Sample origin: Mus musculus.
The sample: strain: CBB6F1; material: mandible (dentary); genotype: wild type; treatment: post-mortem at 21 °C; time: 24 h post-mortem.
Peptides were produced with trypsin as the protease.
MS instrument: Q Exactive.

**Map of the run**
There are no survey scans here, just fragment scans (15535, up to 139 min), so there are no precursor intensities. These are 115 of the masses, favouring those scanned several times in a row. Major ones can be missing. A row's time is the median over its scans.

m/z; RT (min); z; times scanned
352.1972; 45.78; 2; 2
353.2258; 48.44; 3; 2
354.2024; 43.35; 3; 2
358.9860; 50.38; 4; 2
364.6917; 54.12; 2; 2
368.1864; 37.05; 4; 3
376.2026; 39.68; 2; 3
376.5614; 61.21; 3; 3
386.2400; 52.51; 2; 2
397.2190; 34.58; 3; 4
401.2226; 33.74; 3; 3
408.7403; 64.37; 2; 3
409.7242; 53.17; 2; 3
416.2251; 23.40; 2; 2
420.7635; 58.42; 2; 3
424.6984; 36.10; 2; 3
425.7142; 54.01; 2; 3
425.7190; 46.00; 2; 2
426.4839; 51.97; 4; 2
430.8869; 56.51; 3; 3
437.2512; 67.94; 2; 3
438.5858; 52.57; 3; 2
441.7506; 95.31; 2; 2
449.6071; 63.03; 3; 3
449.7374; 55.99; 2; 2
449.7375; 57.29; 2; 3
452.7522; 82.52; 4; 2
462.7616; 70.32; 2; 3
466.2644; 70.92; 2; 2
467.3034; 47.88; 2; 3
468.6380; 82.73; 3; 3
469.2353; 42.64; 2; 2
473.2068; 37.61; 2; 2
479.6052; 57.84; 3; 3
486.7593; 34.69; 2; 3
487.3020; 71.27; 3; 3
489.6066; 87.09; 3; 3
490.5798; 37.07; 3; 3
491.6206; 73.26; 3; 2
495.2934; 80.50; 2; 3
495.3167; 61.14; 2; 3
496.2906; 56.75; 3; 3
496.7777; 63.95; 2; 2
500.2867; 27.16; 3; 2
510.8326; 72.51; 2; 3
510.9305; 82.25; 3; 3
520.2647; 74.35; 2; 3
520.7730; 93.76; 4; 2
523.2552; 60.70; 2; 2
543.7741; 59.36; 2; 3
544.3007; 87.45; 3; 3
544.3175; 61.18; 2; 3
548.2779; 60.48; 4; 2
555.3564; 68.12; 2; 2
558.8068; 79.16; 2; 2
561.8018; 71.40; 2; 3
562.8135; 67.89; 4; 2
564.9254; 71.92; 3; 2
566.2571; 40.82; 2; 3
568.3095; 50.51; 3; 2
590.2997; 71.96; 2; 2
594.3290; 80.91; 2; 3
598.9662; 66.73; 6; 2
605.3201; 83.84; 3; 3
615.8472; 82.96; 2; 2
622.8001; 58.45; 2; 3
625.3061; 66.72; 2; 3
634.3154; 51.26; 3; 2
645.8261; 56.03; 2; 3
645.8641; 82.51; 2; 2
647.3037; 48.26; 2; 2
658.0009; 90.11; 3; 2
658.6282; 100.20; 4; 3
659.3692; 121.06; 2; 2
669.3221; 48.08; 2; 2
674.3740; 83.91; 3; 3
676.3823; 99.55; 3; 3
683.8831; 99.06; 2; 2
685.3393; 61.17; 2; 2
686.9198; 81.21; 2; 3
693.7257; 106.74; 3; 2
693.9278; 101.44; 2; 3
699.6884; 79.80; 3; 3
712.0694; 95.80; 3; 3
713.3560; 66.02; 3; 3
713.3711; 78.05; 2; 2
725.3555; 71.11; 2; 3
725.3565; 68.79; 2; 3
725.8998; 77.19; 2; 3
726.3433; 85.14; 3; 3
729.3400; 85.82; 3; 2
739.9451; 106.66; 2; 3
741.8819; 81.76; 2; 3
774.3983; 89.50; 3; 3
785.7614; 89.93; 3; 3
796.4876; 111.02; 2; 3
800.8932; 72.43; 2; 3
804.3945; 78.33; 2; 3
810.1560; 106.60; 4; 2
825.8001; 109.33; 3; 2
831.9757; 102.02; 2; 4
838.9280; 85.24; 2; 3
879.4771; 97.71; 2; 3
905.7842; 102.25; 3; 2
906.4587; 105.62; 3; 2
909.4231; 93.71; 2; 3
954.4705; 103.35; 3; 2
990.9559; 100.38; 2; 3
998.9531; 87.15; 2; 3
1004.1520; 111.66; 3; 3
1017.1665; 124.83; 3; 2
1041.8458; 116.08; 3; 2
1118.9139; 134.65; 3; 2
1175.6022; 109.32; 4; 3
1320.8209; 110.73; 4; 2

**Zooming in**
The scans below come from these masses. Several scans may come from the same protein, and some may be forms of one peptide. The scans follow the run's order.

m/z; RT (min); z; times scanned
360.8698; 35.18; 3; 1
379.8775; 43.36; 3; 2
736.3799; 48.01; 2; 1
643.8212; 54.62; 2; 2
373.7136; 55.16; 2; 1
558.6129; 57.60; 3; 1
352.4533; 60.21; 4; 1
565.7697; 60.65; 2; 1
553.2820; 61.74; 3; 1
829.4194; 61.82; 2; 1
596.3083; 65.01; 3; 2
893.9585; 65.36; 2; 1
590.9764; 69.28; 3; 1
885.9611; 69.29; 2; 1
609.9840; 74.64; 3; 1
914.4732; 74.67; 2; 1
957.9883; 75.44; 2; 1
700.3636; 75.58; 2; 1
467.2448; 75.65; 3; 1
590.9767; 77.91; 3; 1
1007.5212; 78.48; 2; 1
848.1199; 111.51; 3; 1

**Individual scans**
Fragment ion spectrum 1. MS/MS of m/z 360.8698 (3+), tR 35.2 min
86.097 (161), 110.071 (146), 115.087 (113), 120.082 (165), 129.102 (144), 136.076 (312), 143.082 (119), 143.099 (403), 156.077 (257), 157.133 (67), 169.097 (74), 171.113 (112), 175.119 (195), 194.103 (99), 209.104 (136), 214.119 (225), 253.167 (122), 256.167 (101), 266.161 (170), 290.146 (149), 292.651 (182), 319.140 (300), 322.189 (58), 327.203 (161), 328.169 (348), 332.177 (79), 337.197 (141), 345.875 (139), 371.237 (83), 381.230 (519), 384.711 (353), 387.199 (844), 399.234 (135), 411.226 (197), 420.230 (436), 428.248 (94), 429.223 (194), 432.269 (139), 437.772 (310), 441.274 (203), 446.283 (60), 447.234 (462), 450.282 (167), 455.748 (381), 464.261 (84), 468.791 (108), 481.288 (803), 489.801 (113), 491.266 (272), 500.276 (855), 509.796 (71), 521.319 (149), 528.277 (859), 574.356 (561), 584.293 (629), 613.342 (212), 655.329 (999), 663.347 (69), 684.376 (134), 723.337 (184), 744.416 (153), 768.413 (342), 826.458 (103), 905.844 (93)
Possible peptides:
- VAAALAHKYH | 99%
Source protein: a variant or close relative of Hemoglobin subunit beta-1 (Hbb-b1, P02088)
Fragment ions:
y5: 655.33
y4: 584.29
y3: 447.23
y7(2+): 420.23
y8(2+): 455.75
y6(2+): 384.71
y5(2+): 328.17
y6: 768.41
immonium Y: 136.08
y2: 319.14
y9(2+): 491.27
y1: 156.08
int. AAA: 214.12
y3-H2O: 429.22
y4(2+): 292.65
int. LAHK: 450.28
immonium L/I: 86.10
int. AAAL: 327.20
immonium H: 110.07
int. AHK: 337.20
b2: 171.11
int. AAL: 256.17
int. LAH: 322.19

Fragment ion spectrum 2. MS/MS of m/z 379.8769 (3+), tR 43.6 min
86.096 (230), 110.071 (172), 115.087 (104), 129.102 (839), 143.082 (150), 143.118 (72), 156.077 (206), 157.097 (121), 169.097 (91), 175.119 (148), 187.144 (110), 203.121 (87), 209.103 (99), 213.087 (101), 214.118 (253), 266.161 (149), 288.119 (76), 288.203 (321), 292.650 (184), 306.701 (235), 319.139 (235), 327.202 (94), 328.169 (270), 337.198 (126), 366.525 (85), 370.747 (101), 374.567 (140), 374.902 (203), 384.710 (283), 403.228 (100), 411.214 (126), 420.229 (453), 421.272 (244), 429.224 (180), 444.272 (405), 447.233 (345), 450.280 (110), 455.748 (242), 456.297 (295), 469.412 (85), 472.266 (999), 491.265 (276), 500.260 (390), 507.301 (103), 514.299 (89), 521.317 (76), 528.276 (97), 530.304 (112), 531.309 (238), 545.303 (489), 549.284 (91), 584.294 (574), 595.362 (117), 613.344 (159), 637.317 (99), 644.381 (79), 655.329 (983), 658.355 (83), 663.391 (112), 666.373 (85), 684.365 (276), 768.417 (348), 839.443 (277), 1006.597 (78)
Compared with scan 1, the neutral mass is about 57.02 Da heavier. Recurring here: that scan's y4(2+), y5, y5(2+), y6, y6(2+), y7(2+), y8(2+) and y9(2+).
Possible peptides:
- GVAAALAHKYH | 99%
Source protein: a variant or close relative of Hemoglobin subunit beta-1 (Hbb-b1, P02088)
Fragment ions:
y5: 655.33
a2: 129.10
y4: 584.29
y7(2+): 420.23
int. AHKY: 500.26
y6: 768.42
y3: 447.23
y6(2+): 384.71
y7: 839.44
y9(2+): 491.27
y5(2+): 328.17
int. AAA: 214.12
y8(2+): 455.75
y2: 319.14
immonium L/I: 86.10
y1: 156.08
y4(2+): 292.65
y3-H2O: 429.22
immonium H: 110.07
int. AA: 143.08
int. HK: 266.16
int. AHK: 337.20
b2: 157.10
int. LAHK: 450.28
int. AA-CO: 115.09
int. AH: 209.10
int. AAAL: 327.20

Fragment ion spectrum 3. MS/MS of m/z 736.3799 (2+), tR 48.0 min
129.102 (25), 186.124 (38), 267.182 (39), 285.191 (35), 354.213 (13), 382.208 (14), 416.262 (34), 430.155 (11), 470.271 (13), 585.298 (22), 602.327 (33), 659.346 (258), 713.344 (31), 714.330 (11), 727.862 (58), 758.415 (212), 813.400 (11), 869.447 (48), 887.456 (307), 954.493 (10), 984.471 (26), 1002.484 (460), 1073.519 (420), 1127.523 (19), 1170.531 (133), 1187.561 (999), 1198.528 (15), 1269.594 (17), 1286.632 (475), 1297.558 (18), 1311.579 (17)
Possible peptides:
- GKVNADEVGGEALGR | 99%
Source protein: a variant or close relative of Hemoglobin subunit beta-1 (Hbb-b1, P02088)
Fragment ions:
y12: 1187.56
y13: 1286.63
y10: 1002.48
y11: 1073.52
y9: 887.46
y7: 659.35
y8: 758.42
y12-NH3: 1170.53
p-NH3(2+): 727.86
y9-H2O: 869.45
b3-H2O: 267.18
b2: 186.12
b3: 285.19
y4: 416.26
y6: 602.33
y10-H2O: 984.47
b6: 585.30
b12: 1127.52
y13-NH3: 1269.59
b4-NH3: 382.21
b5: 470.27
int. NADE: 430.16
b8: 813.40

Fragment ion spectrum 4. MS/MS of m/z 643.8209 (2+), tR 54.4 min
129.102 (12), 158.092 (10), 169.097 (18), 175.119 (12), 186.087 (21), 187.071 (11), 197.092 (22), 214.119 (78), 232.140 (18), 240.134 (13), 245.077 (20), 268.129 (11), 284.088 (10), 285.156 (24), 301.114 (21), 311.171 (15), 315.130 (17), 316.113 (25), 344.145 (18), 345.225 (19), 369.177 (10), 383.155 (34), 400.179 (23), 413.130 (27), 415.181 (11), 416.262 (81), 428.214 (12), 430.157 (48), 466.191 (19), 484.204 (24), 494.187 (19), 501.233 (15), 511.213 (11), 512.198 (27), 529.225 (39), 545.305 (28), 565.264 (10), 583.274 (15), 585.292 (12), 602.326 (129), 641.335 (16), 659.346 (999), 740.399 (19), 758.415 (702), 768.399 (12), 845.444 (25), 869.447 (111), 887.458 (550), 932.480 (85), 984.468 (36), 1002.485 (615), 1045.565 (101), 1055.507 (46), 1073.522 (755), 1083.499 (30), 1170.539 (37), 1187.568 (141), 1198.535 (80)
Compared with scan 3, this peptide measures about 185.12 Da lighter. Shared peaks include scan 3's y4, y6, y7, y8, y9, y10, y11 and y12. Moved by the same mass: scan 3's b5 to 285.16 (b3 here), b6 to 400.18 (b4 here).
Possible peptides:
- VNADEVGGEALGR | 99%
Source protein: a variant or close relative of Hemoglobin subunit beta-1 (Hbb-b1, P02088)
Fragment ions:
y7: 659.35
y11: 1073.52
y8: 758.42
y10: 1002.49
y9: 887.46
y12: 1187.57
y6: 602.33
y9-H2O: 869.45
y4: 416.26
b2: 214.12
int. NADE: 430.16
b11: 1055.51
b5: 529.23
y12-NH3: 1170.54
y10-H2O: 984.47
b4-NH3: 383.16
y5: 545.31
b5-NH3: 512.20
int. ADE: 316.11
b3: 285.16
b4: 400.18
b2-NH3: 197.09
int. NA: 186.09
int. NAD: 301.11
int. DE: 245.08
y3: 345.23
y8-H2O: 740.40
y2: 232.14
int. DEV: 344.15
int. GGEA: 315.13
y7-H2O: 641.34
a5: 501.23
y1: 175.12
b3-NH3: 268.13
b5-H2O: 511.21
int. AD: 187.07
int. ADEV: 415.18
y1-NH3: 158.09

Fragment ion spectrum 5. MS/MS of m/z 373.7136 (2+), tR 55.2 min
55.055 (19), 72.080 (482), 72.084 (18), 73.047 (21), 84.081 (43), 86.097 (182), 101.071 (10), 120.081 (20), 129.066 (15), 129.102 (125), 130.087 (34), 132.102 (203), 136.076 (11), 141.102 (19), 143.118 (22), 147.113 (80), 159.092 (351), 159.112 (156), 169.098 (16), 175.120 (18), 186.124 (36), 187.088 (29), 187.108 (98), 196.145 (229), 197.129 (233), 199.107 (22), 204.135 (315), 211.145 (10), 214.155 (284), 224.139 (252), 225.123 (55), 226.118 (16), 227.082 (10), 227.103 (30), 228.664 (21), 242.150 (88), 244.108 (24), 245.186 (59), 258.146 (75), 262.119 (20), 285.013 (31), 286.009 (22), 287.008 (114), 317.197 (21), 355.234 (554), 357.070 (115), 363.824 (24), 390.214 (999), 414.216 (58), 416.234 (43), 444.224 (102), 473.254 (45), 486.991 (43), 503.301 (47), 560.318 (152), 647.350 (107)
Possible peptides:
- VSGLWGK | 99%
Source protein: a variant or close relative of Hemoglobin subunit beta-1 (Hbb-b1, P02088)
Fragment ions:
y3: 390.21
immonium V: 72.08
immonium W: 159.09
y2: 204.14
immonium L/I: 86.10
a2: 159.11
y5: 560.32
y1-H2O: 129.10
y6: 647.35
int. SGLW: 444.22
b2: 187.11
y1: 147.11
int. SGL: 258.15
int. GLWG: 414.22
y4: 503.30
immonium K-NH3: 84.08
y2-H2O: 186.12
y1-NH3: 130.09
int. WG: 244.11
b2-H2O: 169.10
b3-H2O: 226.12

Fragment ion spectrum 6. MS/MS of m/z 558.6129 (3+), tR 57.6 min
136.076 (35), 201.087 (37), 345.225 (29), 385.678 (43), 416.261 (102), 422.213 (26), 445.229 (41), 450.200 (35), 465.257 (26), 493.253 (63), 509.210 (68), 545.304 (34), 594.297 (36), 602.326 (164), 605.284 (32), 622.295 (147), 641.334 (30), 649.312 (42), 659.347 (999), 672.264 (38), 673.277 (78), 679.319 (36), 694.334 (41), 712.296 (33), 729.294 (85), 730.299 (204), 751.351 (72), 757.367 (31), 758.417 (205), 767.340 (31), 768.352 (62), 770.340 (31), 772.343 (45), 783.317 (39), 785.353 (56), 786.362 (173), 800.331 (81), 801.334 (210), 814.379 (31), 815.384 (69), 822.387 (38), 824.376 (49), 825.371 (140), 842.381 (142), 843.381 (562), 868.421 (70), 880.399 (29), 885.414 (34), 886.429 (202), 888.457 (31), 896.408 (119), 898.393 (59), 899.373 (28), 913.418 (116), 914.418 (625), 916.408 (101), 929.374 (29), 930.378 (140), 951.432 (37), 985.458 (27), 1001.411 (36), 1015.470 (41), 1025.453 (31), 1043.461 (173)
Possible peptides:
- WGKVNSDEVGGEALGR | 90%
Source protein: Hemoglobin subunit beta-1 (Hbb-b1, P02088) (or a close relative)
Fragment ions:
y7: 659.35
y8: 758.42
y6: 602.33
y4: 416.26
b8: 916.41
b7-NH3(2+): 385.68
b8-NH3(2+): 450.20
y5: 545.30
b7-NH3: 770.34
y7-H2O: 641.33
y3: 345.23
y10-NH3: 985.46

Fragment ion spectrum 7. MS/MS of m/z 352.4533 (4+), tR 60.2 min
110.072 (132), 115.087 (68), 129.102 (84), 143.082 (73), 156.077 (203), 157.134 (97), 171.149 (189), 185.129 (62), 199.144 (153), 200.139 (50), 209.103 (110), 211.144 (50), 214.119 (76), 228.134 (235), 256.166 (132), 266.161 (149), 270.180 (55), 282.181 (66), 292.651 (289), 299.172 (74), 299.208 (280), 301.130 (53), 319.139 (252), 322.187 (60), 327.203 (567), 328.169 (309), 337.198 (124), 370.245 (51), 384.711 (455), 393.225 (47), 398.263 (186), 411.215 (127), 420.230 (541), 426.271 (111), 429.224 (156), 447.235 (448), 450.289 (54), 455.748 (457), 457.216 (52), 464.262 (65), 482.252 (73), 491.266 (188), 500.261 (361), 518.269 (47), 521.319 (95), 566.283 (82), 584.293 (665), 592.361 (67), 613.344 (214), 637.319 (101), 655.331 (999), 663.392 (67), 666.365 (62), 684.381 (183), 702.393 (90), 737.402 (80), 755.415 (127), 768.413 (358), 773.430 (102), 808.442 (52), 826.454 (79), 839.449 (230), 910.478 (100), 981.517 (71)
Against scan 2, this peptide measures about 269.18 Da heavier. The peaks in common include scan 2's y5, y5(2+), y6, y6(2+), y7, y7(2+), y8(2+) and y9(2+). Shifted by that mass: that scan's b2 to 426.27 (b5 here).
Possible peptides:
- VVAGVAAALAHKYH | 99%
Source protein: a variant or close relative of Hemoglobin subunit beta-1 (Hbb-b1, P02088)
Fragment ions:
y5: 655.33
y4: 584.29
b4: 327.20
y7(2+): 420.23
y8(2+): 455.75
y6(2+): 384.71
y3: 447.24
int. AHKY: 500.26
y6: 768.41
y5(2+): 328.17
y4(2+): 292.65
a4: 299.21
y2: 319.14
int. VAG: 228.13
y7: 839.45
y1: 156.08
a2: 171.15
y9(2+): 491.27
y3-H2O: 429.22
b2: 199.14
int. HK: 266.16
int. AAL: 256.17
immonium H: 110.07
int. AHK: 337.20
b5: 426.27
int. AH: 209.10
int. AL-CO: 157.13
y4-H2O: 566.28
int. AAA: 214.12
int. AGVA: 299.17
int. AA: 143.08
y9: 981.52
int. AA-CO: 115.09
int. AL: 185.13
int. LAH: 322.19
b3: 270.18
y2-H2O: 301.13
int. ALAH: 393.23

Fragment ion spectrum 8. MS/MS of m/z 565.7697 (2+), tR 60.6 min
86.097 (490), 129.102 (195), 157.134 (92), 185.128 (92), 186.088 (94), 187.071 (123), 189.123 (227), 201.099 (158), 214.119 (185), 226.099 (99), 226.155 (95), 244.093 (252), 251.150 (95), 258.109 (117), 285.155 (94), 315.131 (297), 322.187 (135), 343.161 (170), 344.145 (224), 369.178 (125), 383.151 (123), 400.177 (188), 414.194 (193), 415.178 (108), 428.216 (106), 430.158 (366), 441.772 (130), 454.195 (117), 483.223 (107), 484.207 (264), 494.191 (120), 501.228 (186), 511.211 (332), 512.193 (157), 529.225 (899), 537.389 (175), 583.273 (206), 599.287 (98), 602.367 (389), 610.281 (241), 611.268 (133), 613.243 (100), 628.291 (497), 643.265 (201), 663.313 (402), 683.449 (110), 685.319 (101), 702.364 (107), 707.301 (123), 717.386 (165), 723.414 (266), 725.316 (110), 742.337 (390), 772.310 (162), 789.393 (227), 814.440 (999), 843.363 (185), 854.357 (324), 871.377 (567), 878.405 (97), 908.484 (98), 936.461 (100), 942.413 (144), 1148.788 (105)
Compared with scan 4, this peptide measures about 156.10 Da lighter. Shared peaks include scan 4's b2, b3, b4 and b5. Moved by the same mass: that scan's y3 to 189.12 (y2 here).
Possible peptides:
- VNADEVGGEALG | 99%
Source protein: a variant or close relative of Hemoglobin subunit beta-1 (Hbb-b1, P02088)
Fragment ions:
b5: 529.23
b9: 871.38
b6: 628.29
immonium L/I: 86.10
b8: 742.34
int. NADE: 430.16
b5-H2O: 511.21
b9-NH3: 854.36
int. GGEA: 315.13
int. GGE: 244.09
b6-H2O: 610.28
y2: 189.12
int. DEV: 344.15
b4: 400.18
a5: 501.23
b2: 214.12
int. EVGG: 343.16
b5-NH3: 512.19
b10: 942.41
b6-NH3: 611.27
b4-NH3: 383.15
int. GEA: 258.11
b8-NH3: 725.32
y5-H2O: 428.22
b7: 685.32
b3: 285.16

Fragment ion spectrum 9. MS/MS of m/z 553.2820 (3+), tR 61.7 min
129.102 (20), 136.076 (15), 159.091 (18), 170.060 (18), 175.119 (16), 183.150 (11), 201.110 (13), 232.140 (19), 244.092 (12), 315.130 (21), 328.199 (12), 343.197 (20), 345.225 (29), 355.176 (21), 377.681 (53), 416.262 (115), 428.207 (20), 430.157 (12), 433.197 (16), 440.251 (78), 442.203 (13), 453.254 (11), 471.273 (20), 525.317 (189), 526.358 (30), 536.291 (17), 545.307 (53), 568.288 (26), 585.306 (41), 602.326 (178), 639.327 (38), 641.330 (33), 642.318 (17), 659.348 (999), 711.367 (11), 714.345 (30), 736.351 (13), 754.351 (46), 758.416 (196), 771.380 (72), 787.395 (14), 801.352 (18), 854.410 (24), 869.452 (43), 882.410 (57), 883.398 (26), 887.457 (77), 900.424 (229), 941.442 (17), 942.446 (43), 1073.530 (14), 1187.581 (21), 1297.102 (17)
Relative to scan 3, this peptide measures about 186.08 Da heavier. Shared peaks include scan 3's y4, y6, y7, y8, y9 and y11. Shifted by that mass: that scan's b3 to 471.27 (b4 here), b6 to 771.38 (b7 here).
Possible peptides:
- WGKVNADEVGGEALGR | 99%
Source protein: a variant or close relative of Hemoglobin subunit beta-1 (Hbb-b1, P02088)
Fragment ions:
y7: 659.35
b8: 900.42
y8: 758.42
y6: 602.33
y4: 416.26
y9: 887.46
b7: 771.38
b8-H2O: 882.41
y5: 545.31
b7-NH3(2+): 377.68
b7-NH3: 754.35
y9-H2O: 869.45
b6-NH3: 639.33
y3: 345.23
b8-NH3: 883.40
b5-NH3: 568.29
int. GGEA: 315.13
b3-NH3: 355.18
b4: 471.27
y2: 232.14
immonium W: 159.09
y7-NH3: 642.32
y1: 175.12
y11: 1073.53
b8-NH3(2+): 442.20
y3-NH3: 328.20
int. NADE: 430.16
int. GGE: 244.09

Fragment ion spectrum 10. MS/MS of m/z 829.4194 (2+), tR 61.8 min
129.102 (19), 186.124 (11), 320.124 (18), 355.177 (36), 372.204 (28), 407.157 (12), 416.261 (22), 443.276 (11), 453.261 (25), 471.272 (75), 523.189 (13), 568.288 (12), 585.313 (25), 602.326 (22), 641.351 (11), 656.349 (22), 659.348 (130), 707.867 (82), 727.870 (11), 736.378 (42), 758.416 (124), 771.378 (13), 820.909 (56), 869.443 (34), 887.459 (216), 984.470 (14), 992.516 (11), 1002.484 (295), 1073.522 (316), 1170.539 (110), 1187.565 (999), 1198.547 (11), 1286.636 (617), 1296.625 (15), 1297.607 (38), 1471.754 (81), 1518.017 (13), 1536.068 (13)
Same neutral mass as scan 9, at another charge and at about the same time. Recurring here: that scan's b4, b7, y4, y6, y7, y8, y9 and y11.
Possible peptides:
- WGKVNADEVGGEALGR | 99%
Source protein: a variant or close relative of Hemoglobin subunit beta-1 (Hbb-b1, P02088)
Fragment ions:
y12: 1187.57
y13: 1286.64
y11: 1073.52
y10: 1002.48
y9: 887.46
y7: 659.35
y8: 758.42
y12-NH3: 1170.54
y14(2+): 707.87
y15: 1471.75
b4: 471.27
p-NH3(2+): 820.91
y15(2+): 736.38
b3-NH3: 355.18
y9-H2O: 869.44
b3: 372.20
b4-H2O: 453.26
b5: 585.31
y4: 416.26
b6: 656.35
y6: 602.33
y10-H2O: 984.47
b7: 771.38
b5-NH3: 568.29
int. GK: 186.12
y15-NH3(2+): 727.87
a4: 443.28

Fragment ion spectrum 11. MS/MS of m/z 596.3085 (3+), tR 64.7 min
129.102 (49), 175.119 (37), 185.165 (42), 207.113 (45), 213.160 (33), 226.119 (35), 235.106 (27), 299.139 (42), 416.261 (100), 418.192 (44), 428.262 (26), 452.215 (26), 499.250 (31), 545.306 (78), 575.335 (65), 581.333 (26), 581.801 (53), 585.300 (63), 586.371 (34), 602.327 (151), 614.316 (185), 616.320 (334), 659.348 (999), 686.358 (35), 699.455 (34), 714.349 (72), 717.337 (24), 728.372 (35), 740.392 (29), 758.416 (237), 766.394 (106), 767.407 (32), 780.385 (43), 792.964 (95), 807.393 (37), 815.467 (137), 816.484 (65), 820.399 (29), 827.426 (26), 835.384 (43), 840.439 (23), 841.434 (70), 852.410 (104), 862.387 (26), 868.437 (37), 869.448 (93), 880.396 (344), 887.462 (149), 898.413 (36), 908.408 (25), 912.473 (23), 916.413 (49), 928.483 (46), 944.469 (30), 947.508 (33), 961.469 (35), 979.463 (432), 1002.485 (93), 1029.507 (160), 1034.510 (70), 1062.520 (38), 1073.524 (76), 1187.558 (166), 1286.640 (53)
Relative to scan 6, this peptide measures about 113.09 Da heavier. Recurring here: that scan's y4, y5, y6, y7 and y8. Moved by the same mass: that scan's b8 to 1029.51 (b9 here).
Possible peptides:
- LWGKVNSDEVGGEALGR | 99%
Source protein: Hemoglobin subunit beta-1 (Hbb-b1, P02088) (or a close relative)
Fragment ions:
y7: 659.35
y8: 758.42
b9: 1029.51
y6: 602.33
y9: 887.46
y4: 416.26
y10: 1002.49
y9-H2O: 869.45
y5: 545.31
y6-NH3: 585.30
y1: 175.12

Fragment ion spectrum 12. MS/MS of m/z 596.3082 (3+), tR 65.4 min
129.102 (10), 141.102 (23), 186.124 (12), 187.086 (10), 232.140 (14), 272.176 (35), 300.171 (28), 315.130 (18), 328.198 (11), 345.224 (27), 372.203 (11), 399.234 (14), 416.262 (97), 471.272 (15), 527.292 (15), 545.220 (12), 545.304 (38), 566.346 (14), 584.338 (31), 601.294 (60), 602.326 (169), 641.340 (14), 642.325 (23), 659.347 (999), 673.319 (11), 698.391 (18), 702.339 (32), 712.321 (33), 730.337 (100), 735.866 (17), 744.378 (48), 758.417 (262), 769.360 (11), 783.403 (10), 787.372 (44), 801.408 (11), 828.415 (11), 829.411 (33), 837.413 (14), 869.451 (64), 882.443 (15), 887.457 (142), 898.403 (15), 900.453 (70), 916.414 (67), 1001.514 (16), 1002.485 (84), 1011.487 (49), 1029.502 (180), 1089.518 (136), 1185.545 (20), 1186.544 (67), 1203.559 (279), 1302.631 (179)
The same precursor as scan 11. Recurring here: that scan's b9, y4, y5, y6, y7, y8, y9 and y10.
Possible peptides:
- LWGKVNSDEVGGEALGR | 99%
Source protein: Hemoglobin subunit beta-1 (Hbb-b1, P02088) (or a close relative)
Fragment ions:
y7: 659.35
y12: 1203.56
y8: 758.42
b9: 1029.50
y13: 1302.63
y6: 602.33
y9: 887.46
y11: 1089.52
y4: 416.26
y10: 1002.49
b8: 900.45
y12-NH3: 1186.54
y9-H2O: 869.45
b9-H2O: 1011.49
y15(2+): 744.38
y5: 545.30
a2: 272.18
b2: 300.17
y3: 345.22
y7-NH3: 642.33
y12-H2O: 1185.55
int. GGEA: 315.13
y15-NH3(2+): 735.87
y5-H2O: 527.29
int. WGKV: 471.27
b8-H2O: 882.44
y7-H2O: 641.34
y4-NH3: 399.23
y2: 232.14
b5-H2O: 566.35
y16(2+): 837.41
int. GK: 186.12
y3-NH3: 328.20
y16-H2O(2+): 828.42
int. WGK: 372.20

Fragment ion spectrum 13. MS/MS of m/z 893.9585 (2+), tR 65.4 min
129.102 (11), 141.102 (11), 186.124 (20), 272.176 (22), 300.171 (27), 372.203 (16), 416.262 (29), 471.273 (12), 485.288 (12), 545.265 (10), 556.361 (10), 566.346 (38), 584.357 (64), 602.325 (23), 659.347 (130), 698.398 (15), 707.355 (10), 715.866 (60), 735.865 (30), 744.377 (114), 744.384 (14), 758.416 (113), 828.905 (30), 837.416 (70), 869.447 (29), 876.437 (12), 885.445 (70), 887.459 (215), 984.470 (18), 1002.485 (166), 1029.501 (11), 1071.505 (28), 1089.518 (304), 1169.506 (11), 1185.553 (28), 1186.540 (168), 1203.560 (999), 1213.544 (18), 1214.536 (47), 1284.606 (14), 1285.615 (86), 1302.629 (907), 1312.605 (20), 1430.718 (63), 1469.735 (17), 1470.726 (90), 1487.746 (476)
Same neutral mass as scan 12, in a different charge state and at about the same time. Shared peaks include that scan's y8, y9, y10, y11, y12, y13, y15(2+) and y16(2+).
Possible peptides:
- LWGKVNSDEVGGEALGR | 99%
Source protein: Hemoglobin subunit beta-1 (Hbb-b1, P02088) (or a close relative)
Fragment ions:
y12: 1203.56
y13: 1302.63
y15: 1487.75
y11: 1089.52
y9: 887.46
y12-NH3: 1186.54
y10: 1002.49
y7: 659.35
y15(2+): 744.38
y8: 758.42
y15-NH3: 1470.73
p-NH3(2+): 885.45
y16(2+): 837.42
b5: 584.36
y14: 1430.72
y14(2+): 715.87
b5-H2O: 566.35
y15-NH3(2+): 735.87
y16-NH3(2+): 828.91
y4: 416.26
y9-H2O: 869.45
y12-H2O: 1185.55
y11-H2O: 1071.51
b2: 300.17
y6: 602.33
a2: 272.18
int. GK: 186.12
y10-H2O: 984.47
y15-H2O: 1469.74
int. WGK: 372.20
b6: 698.40
int. WGKV: 471.27
b4: 485.29
b9: 1029.50
y11(2+): 545.27
a5: 556.36
y14-NH3(2+): 707.36

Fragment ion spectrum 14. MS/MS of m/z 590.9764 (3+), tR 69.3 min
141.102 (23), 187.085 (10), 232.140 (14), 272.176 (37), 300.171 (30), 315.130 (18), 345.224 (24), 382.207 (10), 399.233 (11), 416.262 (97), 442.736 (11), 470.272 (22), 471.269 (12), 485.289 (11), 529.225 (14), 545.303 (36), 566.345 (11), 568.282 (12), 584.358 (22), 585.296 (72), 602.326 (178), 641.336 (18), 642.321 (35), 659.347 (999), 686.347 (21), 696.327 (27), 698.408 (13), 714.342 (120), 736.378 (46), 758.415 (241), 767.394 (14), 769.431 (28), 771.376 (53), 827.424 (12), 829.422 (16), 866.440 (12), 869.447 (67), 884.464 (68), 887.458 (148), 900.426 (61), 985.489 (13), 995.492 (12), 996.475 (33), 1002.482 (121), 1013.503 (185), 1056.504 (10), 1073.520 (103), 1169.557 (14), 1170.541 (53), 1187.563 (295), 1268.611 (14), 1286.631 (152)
Compared with scan 10, this peptide measures about 113.08 Da heavier. Shared peaks include scan 10's y7, y8, y9, y10, y11, y12, y13 and y15(2+). Moved by the same mass: that scan's b3 to 485.29 (b4 here), b4 to 584.36 (b5 here), b6 to 769.43 (b7 here), b7 to 884.46 (b8 here).
Possible peptides:
- LWGKVNADEVGGEALGR | 99%
Source protein: a variant or close relative of Hemoglobin subunit beta-1 (Hbb-b1, P02088)
Fragment ions:
y7: 659.35
y12: 1187.56
y8: 758.42
b9: 1013.50
y6: 602.33
y13: 1286.63
y9: 887.46
y10: 1002.48
y11: 1073.52
y4: 416.26
b11(2+): 585.30
b8: 884.46
y9-H2O: 869.45
y12-NH3: 1170.54
y15(2+): 736.38
a2: 272.18
y5: 545.30
y7-NH3: 642.32
b9-NH3: 996.48
b2: 300.17
b7: 769.43
y3: 345.22
b5: 584.36
y7-H2O: 641.34
int. GGEA: 315.13
y16(2+): 829.42
y2: 232.14
y12-H2O: 1169.56
y13-H2O: 1268.61
b9-H2O: 995.49
int. WGKV: 471.27
y4-NH3: 399.23
b8(2+): 442.74
b4: 485.29
b5-H2O: 566.35
y11-NH3: 1056.50

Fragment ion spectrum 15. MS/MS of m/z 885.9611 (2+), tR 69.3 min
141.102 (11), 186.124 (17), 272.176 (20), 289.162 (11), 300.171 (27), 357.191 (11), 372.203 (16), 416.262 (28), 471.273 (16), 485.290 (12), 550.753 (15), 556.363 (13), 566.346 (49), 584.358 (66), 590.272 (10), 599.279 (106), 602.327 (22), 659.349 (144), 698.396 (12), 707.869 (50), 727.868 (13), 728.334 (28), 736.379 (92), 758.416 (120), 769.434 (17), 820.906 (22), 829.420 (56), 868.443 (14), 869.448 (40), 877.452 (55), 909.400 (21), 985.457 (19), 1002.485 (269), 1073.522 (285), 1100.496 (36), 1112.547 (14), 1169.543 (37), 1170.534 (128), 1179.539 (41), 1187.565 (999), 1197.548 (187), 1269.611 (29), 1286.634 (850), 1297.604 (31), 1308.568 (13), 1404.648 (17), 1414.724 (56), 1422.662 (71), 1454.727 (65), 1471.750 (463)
Same neutral mass as scan 14, at another charge and at about the same time. Shared peaks include scan 14's y7, y8, y10, y11, y12, y13, y15(2+) and y16(2+).
Possible peptides:
- LWGKVNADEVGGEALGR | 99%
Source protein: a variant or close relative of Hemoglobin subunit beta-1 (Hbb-b1, P02088)
Fragment ions:
y12: 1187.57
y13: 1286.63
y15: 1471.75
y11: 1073.52
y10: 1002.49
y7: 659.35
y12-NH3: 1170.53
y8: 758.42
y15(2+): 736.38
b5: 584.36
y15-NH3: 1454.73
y14: 1414.72
y16(2+): 829.42
p-NH3(2+): 877.45
y14(2+): 707.87
b5-H2O: 566.35
y9-H2O: 869.45
y13-NH3: 1269.61
y4: 416.26
b2: 300.17
y6: 602.33
y16-NH3(2+): 820.91
a2: 272.18
y10-NH3: 985.46
int. GK: 186.12
b7: 769.43
int. WGKV: 471.27
int. WGK: 372.20
a5: 556.36
y15-NH3(2+): 727.87
b4: 485.29
b6: 698.40
b3: 357.19

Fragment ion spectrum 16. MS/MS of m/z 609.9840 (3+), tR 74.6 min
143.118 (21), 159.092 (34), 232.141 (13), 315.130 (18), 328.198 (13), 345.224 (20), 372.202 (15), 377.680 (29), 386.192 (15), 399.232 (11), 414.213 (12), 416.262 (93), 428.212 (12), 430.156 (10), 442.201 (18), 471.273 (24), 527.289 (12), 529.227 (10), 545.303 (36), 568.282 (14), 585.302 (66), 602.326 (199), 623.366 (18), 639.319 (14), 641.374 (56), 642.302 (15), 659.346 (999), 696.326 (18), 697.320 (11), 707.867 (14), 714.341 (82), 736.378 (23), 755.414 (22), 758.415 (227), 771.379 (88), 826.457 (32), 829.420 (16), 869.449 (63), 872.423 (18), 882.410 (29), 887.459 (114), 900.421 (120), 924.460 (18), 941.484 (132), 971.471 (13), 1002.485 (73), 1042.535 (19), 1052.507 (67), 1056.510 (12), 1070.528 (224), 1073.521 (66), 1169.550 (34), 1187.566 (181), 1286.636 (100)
Relative to scan 15, this peptide measures about 57.02 Da heavier. Shared peaks include scan 15's y8, y10, y11, y12, y13, y14(2+), y15(2+) and y16(2+). Shifted by that mass: that scan's b3 to 414.21 (b4 here), b5 to 641.37 (b6 here), b6 to 755.41 (b7 here), b7 to 826.46 (b8 here).
Possible peptides:
- GLWGKVNADEVGGEALGR | 99%
Source protein: a variant or close relative of Hemoglobin subunit beta-1 (Hbb-b1, P02088)
Fragment ions:
y7: 659.35
y8: 758.42
b10: 1070.53
y6: 602.33
y12: 1187.57
b9: 941.48
y9: 887.46
y13: 1286.64
y4: 416.26
y10: 1002.49
b10-H2O: 1052.51
b11(2+): 585.30
y11: 1073.52
y9-H2O: 869.45
b6: 641.37
y5: 545.30
y12-H2O: 1169.55
immonium W: 159.09
b8: 826.46
int. WGKV: 471.27
y15(2+): 736.38
b7: 755.41
a2: 143.12
y3: 345.22
a10: 1042.54
int. GGEA: 315.13
b9-NH3: 924.46
b6-H2O: 623.37
y16(2+): 829.42
int. WGK: 372.20
y14(2+): 707.87
y3-NH3: 328.20
y2: 232.14
b4: 414.21
y5-H2O: 527.29
y4-NH3: 399.23
int. NADE: 430.16

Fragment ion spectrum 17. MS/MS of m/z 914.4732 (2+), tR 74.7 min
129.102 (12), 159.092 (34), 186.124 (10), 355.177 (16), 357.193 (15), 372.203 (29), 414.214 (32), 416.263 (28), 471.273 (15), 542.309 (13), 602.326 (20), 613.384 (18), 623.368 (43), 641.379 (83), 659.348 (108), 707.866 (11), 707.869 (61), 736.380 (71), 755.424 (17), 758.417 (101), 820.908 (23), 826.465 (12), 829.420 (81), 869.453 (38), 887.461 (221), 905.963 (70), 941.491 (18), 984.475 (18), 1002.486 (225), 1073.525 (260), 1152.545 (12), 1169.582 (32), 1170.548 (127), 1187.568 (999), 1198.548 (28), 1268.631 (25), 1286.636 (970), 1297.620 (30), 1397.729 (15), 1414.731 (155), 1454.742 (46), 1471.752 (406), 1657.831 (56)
The same neutral mass as scan 16, at another charge and at about the same time. Shared peaks include that scan's y9, y10, y11, y12, y13, y14(2+), y15(2+) and y16(2+).
Possible peptides:
- GLWGKVNADEVGGEALGR | 99%
Source protein: a variant or close relative of Hemoglobin subunit beta-1 (Hbb-b1, P02088)
Fragment ions:
y12: 1187.57
y13: 1286.64
y15: 1471.75
y11: 1073.53
y10: 1002.49
y9: 887.46
y14: 1414.73
y12-NH3: 1170.55
y7: 659.35
y8: 758.42
b6: 641.38
y16(2+): 829.42
y15(2+): 736.38
p-NH3(2+): 905.96
y14(2+): 707.87
y16: 1657.83
b6-H2O: 623.37
y9-H2O: 869.45
immonium W: 159.09
b4: 414.21
int. WGK: 372.20
y4: 416.26
y13-H2O: 1268.63
y16-NH3(2+): 820.91
y6: 602.33
b9: 941.49
y10-H2O: 984.48
a6: 613.38
b7: 755.42
b3: 357.19
int. WGKV: 471.27
b5: 542.31
b8: 826.47
int. GK: 186.12

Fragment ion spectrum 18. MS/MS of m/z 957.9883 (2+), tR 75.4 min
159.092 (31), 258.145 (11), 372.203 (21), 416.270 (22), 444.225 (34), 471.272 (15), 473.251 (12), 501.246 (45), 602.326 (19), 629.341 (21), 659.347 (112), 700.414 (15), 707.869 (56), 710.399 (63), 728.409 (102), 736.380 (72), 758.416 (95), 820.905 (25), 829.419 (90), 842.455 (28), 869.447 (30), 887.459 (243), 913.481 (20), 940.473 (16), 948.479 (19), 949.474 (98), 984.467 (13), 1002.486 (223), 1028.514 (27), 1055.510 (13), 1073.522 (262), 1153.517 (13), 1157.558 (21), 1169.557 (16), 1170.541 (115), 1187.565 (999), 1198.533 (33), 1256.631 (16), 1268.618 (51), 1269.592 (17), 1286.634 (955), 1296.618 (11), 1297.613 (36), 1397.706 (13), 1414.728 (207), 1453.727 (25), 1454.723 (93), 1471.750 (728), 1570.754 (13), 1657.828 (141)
Against scan 17, the neutral mass is about 87.03 Da heavier. Shared peaks include scan 17's y12, y13, y14, y14(2+), y15, y15(2+), y16 and y16(2+). Moved by the same mass: that scan's b3 to 444.23 (b4 here), b4 to 501.25 (b5 here), b5 to 629.34 (b6 here), b6 to 728.41 (b7 here), b7 to 842.46 (b8 here).
Possible peptides:
- SGLWGKVNADEVGGEALGR | 99%
Source protein: a variant or close relative of Hemoglobin subunit beta-1 (Hbb-b1, P02088)
Fragment ions:
y12: 1187.57
y13: 1286.63
y15: 1471.75
y11: 1073.52
y9: 887.46
y10: 1002.49
y14: 1414.73
y16: 1657.83
y12-NH3: 1170.54
y7: 659.35
b7: 728.41
p-NH3(2+): 949.47
y8: 758.42
y15-NH3: 1454.72
y16(2+): 829.42
y15(2+): 736.38
b7-H2O: 710.40
y14(2+): 707.87
y13-H2O: 1268.62
b5: 501.25
b4: 444.23
immonium W: 159.09
y9-H2O: 869.45
b8: 842.46
b10: 1028.51
y16-NH3(2+): 820.91
int. WGK: 372.20
b11: 1157.56
b6: 629.34
y6: 602.33
b12: 1256.63
y12-H2O: 1169.56
int. WGKV: 471.27
a7: 700.41
y10-H2O: 984.47
y14-NH3: 1397.71
b16: 1570.75
y11-H2O: 1055.51
a5: 473.25
b3: 258.15
b13-NH3: 1296.62

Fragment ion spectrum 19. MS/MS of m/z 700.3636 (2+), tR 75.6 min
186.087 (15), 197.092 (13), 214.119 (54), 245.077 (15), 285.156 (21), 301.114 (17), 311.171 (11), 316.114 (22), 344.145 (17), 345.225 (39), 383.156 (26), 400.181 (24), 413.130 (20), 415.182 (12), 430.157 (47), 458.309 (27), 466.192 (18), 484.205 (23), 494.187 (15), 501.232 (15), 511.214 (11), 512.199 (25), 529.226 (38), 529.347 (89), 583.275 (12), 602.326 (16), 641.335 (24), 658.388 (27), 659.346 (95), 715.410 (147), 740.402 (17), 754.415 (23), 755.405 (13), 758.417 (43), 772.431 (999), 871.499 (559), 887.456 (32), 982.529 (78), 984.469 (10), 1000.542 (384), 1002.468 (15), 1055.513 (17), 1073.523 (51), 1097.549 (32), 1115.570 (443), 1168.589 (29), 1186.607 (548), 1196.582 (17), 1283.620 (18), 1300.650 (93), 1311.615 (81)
Against scan 4, this peptide measures about 113.09 Da heavier. The peaks in common include that scan's b2, b3, b4 and b5. Moved by the same mass: scan 4's y2 to 345.23 (y3 here), y3 to 458.31 (y4 here), y4 to 529.35 (y5 here), y5 to 658.39 (y6 here), y6 to 715.41 (y7 here).
Possible peptides:
- VNADEVGGEALGRL | 99%
Source protein: a variant or close relative of Hemoglobin subunit beta-1 (Hbb-b1, P02088)
Fragment ions:
y8: 772.43
y9: 871.50
y12: 1186.61
y11: 1115.57
y10: 1000.54
y7: 715.41
y13: 1300.65
y5: 529.35
y10-H2O: 982.53
b2: 214.12
int. NADE: 430.16
y3: 345.23
b5: 529.23
y11-H2O: 1097.55
y12-H2O: 1168.59
y6: 658.39
y4: 458.31
b4-NH3: 383.16
b5-NH3: 512.20
b4: 400.18
y8-H2O: 754.42
int. ADE: 316.11
b3: 285.16
y13-NH3: 1283.62
int. DEV: 344.15
int. NAD: 301.11
a5: 501.23
int. NA: 186.09
int. DE: 245.08
b2-NH3: 197.09
y8-NH3: 755.41
int. ADEV: 415.18
b5-H2O: 511.21

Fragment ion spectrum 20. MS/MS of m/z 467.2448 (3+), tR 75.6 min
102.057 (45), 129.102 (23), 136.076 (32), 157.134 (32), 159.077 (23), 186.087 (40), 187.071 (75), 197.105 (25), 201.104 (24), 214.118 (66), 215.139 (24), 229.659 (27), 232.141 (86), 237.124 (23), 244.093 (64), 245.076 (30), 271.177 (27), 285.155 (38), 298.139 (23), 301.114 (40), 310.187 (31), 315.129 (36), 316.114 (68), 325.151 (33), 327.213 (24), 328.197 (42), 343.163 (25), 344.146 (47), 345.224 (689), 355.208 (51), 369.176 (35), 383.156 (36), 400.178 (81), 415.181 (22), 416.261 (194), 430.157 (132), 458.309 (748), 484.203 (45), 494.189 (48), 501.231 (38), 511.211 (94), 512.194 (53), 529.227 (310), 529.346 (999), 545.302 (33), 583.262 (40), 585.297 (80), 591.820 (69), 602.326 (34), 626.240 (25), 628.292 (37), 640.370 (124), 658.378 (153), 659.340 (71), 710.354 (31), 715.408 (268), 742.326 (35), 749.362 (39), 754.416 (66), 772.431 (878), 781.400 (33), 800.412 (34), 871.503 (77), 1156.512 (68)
Same neutral mass as scan 19, in a different charge state and at about the same time. Recurring here: that scan's b5, y3, y4, y5, y6, y7, y8 and y9.
Possible peptides:
- VNADEVGGEALGRL | 99%
Source protein: a variant or close relative of Hemoglobin subunit beta-1 (Hbb-b1, P02088)
Fragment ions:
y5: 529.35
y8: 772.43
y4: 458.31
y3: 345.22
b5: 529.23
y7: 715.41
y6: 658.38
int. NADE: 430.16
y6-H2O: 640.37
b5-H2O: 511.21
b4: 400.18
y12-NH3(2+): 585.30
y9: 871.50
int. AD: 187.07
int. ADE: 316.11
y8-H2O: 754.42
b2: 214.12
int. GGE: 244.09
b5-NH3: 512.19
int. DEV: 344.15
y3-NH3: 328.20
int. NAD: 301.11
int. NA: 186.09
a5: 501.23
b3: 285.16
b6: 628.29
b4-NH3: 383.16
int. GGEA: 315.13
b8: 742.33
int. DE: 245.08
y2-NH3: 271.18
y4(2+): 229.66
int. EVGG: 343.16
y3-H2O: 327.21
int. AD-CO: 159.08
int. ADEV: 415.18

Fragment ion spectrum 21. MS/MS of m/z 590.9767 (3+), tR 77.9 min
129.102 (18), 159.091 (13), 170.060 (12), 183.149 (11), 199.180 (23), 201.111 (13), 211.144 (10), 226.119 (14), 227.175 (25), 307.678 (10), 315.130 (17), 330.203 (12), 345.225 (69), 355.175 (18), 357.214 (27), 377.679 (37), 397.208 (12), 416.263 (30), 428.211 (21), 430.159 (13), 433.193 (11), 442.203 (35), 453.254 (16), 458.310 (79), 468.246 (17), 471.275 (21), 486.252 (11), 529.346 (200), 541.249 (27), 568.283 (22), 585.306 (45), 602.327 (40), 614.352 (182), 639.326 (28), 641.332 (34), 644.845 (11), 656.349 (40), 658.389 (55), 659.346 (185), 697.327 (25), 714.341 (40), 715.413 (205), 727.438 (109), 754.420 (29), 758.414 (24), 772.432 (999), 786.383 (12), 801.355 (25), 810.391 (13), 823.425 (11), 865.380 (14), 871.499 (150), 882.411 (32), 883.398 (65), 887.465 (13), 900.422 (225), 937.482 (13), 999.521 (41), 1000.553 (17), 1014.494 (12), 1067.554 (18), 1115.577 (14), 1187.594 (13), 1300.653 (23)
The same neutral mass as scan 15, in a different charge state, but 9 min later. Recurring here: that scan's y4, y6, y7 and y8.
Possible peptides:
- LWGKVNADEVGGEALGR | 90%
Source protein: a variant or close relative of Hemoglobin subunit beta-1 (Hbb-b1, P02088)
Fragment ions:
y7: 659.35
y3: 345.23
b11(2+): 585.31
y6: 602.33
y7-H2O: 641.33
y4: 416.26
y8: 758.41
y9: 887.47
immonium W: 159.09

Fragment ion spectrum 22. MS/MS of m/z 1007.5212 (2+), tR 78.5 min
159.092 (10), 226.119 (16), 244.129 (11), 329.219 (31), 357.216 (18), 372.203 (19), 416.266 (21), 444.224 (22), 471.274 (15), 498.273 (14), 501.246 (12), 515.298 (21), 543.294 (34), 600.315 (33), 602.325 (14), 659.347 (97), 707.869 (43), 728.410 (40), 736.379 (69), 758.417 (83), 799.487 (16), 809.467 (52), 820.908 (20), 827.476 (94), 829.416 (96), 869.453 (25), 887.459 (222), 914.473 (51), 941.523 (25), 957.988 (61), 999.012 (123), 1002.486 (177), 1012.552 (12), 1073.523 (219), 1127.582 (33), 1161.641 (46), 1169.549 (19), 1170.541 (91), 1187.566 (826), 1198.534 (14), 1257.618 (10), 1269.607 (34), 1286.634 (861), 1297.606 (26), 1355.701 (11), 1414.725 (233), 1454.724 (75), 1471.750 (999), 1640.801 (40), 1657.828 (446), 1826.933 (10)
Against scan 18, this peptide measures about 99.07 Da heavier. Recurring here: scan 18's y12, y13, y14, y14(2+), y15, y15(2+), y16 and y16(2+). Shifted by that mass: that scan's b3 to 357.22 (b4 here), b4 to 543.29 (b5 here), b5 to 600.32 (b6 here), b6 to 728.41 (b7 here), b7 to 827.48 (b8 here).
Possible peptides:
- VSGLWGKVNADEVGGEALGR | 99%
Source protein: a variant or close relative of Hemoglobin subunit beta-1 (Hbb-b1, P02088)
Fragment ions:
y15: 1471.75
y13: 1286.63
y12: 1187.57
y16: 1657.83
y14: 1414.73
y9: 887.46
y11: 1073.52
y10: 1002.49
p-NH3(2+): 999.01
y7: 659.35
y16(2+): 829.42
b8: 827.48
y12-NH3: 1170.54
y8: 758.42
y15-NH3: 1454.72
y15(2+): 736.38
y19(2+): 957.99
b8-H2O: 809.47
y18(2+): 914.47
y14(2+): 707.87
b7: 728.41
y16-NH3: 1640.80
b5: 543.29
y13-NH3: 1269.61
b6: 600.32
b11: 1127.58
a4: 329.22
y9-H2O: 869.45
b9: 941.52
int. SGLW: 444.22
y4: 416.27
a5: 515.30
y16-NH3(2+): 820.91
y12-H2O: 1169.55
int. WGK: 372.20
b4: 357.22
b3-H2O: 226.12
a8: 799.49
int. WGKV: 471.27
y6: 602.33
b10-NH3(2+): 498.27
b10: 1012.55
b3: 244.13
b13: 1355.70
immonium W: 159.09

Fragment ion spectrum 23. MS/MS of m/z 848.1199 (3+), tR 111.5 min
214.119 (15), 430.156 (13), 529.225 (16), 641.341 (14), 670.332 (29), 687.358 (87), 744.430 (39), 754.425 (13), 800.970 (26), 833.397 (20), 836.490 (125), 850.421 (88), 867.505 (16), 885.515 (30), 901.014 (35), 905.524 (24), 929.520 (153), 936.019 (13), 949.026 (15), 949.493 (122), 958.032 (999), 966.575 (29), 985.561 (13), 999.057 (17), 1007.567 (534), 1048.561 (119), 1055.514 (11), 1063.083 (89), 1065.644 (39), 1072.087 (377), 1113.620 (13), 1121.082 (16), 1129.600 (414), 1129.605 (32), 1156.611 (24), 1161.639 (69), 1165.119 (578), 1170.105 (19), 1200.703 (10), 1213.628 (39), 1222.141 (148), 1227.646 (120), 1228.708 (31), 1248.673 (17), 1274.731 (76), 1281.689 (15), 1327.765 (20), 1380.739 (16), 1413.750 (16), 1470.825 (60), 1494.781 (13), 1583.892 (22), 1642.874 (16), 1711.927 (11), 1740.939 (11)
Against scan 20, the neutral mass is about 1142.63 Da heavier. Recurring here: scan 20's b2 and b5. Shifted by that mass, divided by the ion's charge: that scan's y4(2+) to 800.97 (y13(2+) here).
Possible peptides:
- VNADEVGGEALGRLLVVYPWTQR | 99%
Source protein: a variant or close relative of Hemoglobin subunit beta-1 (Hbb-b1, P02088)
Fragment ions:
y17(2+): 958.03
y21(2+): 1165.12
y18(2+): 1007.57
y20(2+): 1129.60
y19(2+): 1072.09
y16(2+): 929.52
y22(2+): 1222.14
y14(2+): 836.49
y7: 949.49
y8: 1048.56
y19-H2O(2+): 1063.08
y6: 850.42
y5: 687.36
y10: 1274.73
y9: 1161.64
y12-NH3: 1470.83
y22-NH3(2+): 1213.63
y12(2+): 744.43
y15(2+): 901.01
y5-NH3: 670.33
y13(2+): 800.97
y21-NH3(2+): 1156.61
y6-NH3: 833.40
y18-NH3(2+): 999.06
b5: 529.23
y20-NH3(2+): 1121.08
y17-H2O(2+): 949.03
b2: 214.12
int. NADE: 430.16
b15: 1494.78

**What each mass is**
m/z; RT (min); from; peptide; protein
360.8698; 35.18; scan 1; VAAALAHKYH; a variant or close relative of Hbb-b1
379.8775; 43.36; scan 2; GVAAALAHKYH; a variant or close relative of Hbb-b1
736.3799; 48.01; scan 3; GKVNADEVGGEALGR; a variant or close relative of Hbb-b1
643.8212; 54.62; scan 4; VNADEVGGEALGR; a variant or close relative of Hbb-b1
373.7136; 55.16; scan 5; VSGLWGK; a variant or close relative of Hbb-b1
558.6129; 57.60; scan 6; WGKVNSDEVGGEALGR; Hbb-b1 (or a close relative)
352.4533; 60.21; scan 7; VVAGVAAALAHKYH; a variant or close relative of Hbb-b1
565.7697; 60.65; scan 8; VNADEVGGEALG; a variant or close relative of Hbb-b1
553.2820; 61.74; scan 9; WGKVNADEVGGEALGR; a variant or close relative of Hbb-b1
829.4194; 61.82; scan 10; WGKVNADEVGGEALGR; a variant or close relative of Hbb-b1
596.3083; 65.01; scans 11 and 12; LWGKVNSDEVGGEALGR; Hbb-b1 (or a close relative)
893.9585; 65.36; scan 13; LWGKVNSDEVGGEALGR; Hbb-b1 (or a close relative)
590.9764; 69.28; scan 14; LWGKVNADEVGGEALGR; a variant or close relative of Hbb-b1
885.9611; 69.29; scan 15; LWGKVNADEVGGEALGR; a variant or close relative of Hbb-b1
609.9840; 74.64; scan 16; GLWGKVNADEVGGEALGR; a variant or close relative of Hbb-b1
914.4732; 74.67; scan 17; GLWGKVNADEVGGEALGR; a variant or close relative of Hbb-b1
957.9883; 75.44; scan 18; SGLWGKVNADEVGGEALGR; a variant or close relative of Hbb-b1
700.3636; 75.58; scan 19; VNADEVGGEALGRL; a variant or close relative of Hbb-b1
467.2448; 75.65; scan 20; VNADEVGGEALGRL; a variant or close relative of Hbb-b1
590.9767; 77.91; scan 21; LWGKVNADEVGGEALGR; a variant or close relative of Hbb-b1
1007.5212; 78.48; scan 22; VSGLWGKVNADEVGGEALGR; a variant or close relative of Hbb-b1
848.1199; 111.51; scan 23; VNADEVGGEALGRLLVVYPWTQR; a variant or close relative of Hbb-b1

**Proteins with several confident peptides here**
- Scans 1, 2, 3, 4, 5, 6, 7, 8, 9, 10, 11, 12, 13, 14, 15, 16, 17, 18, 19, 20, 21, 22 and 23: 16 peptides of Hemoglobin subunit beta-1 (Hbb-b1, P02088) or of its close relatives.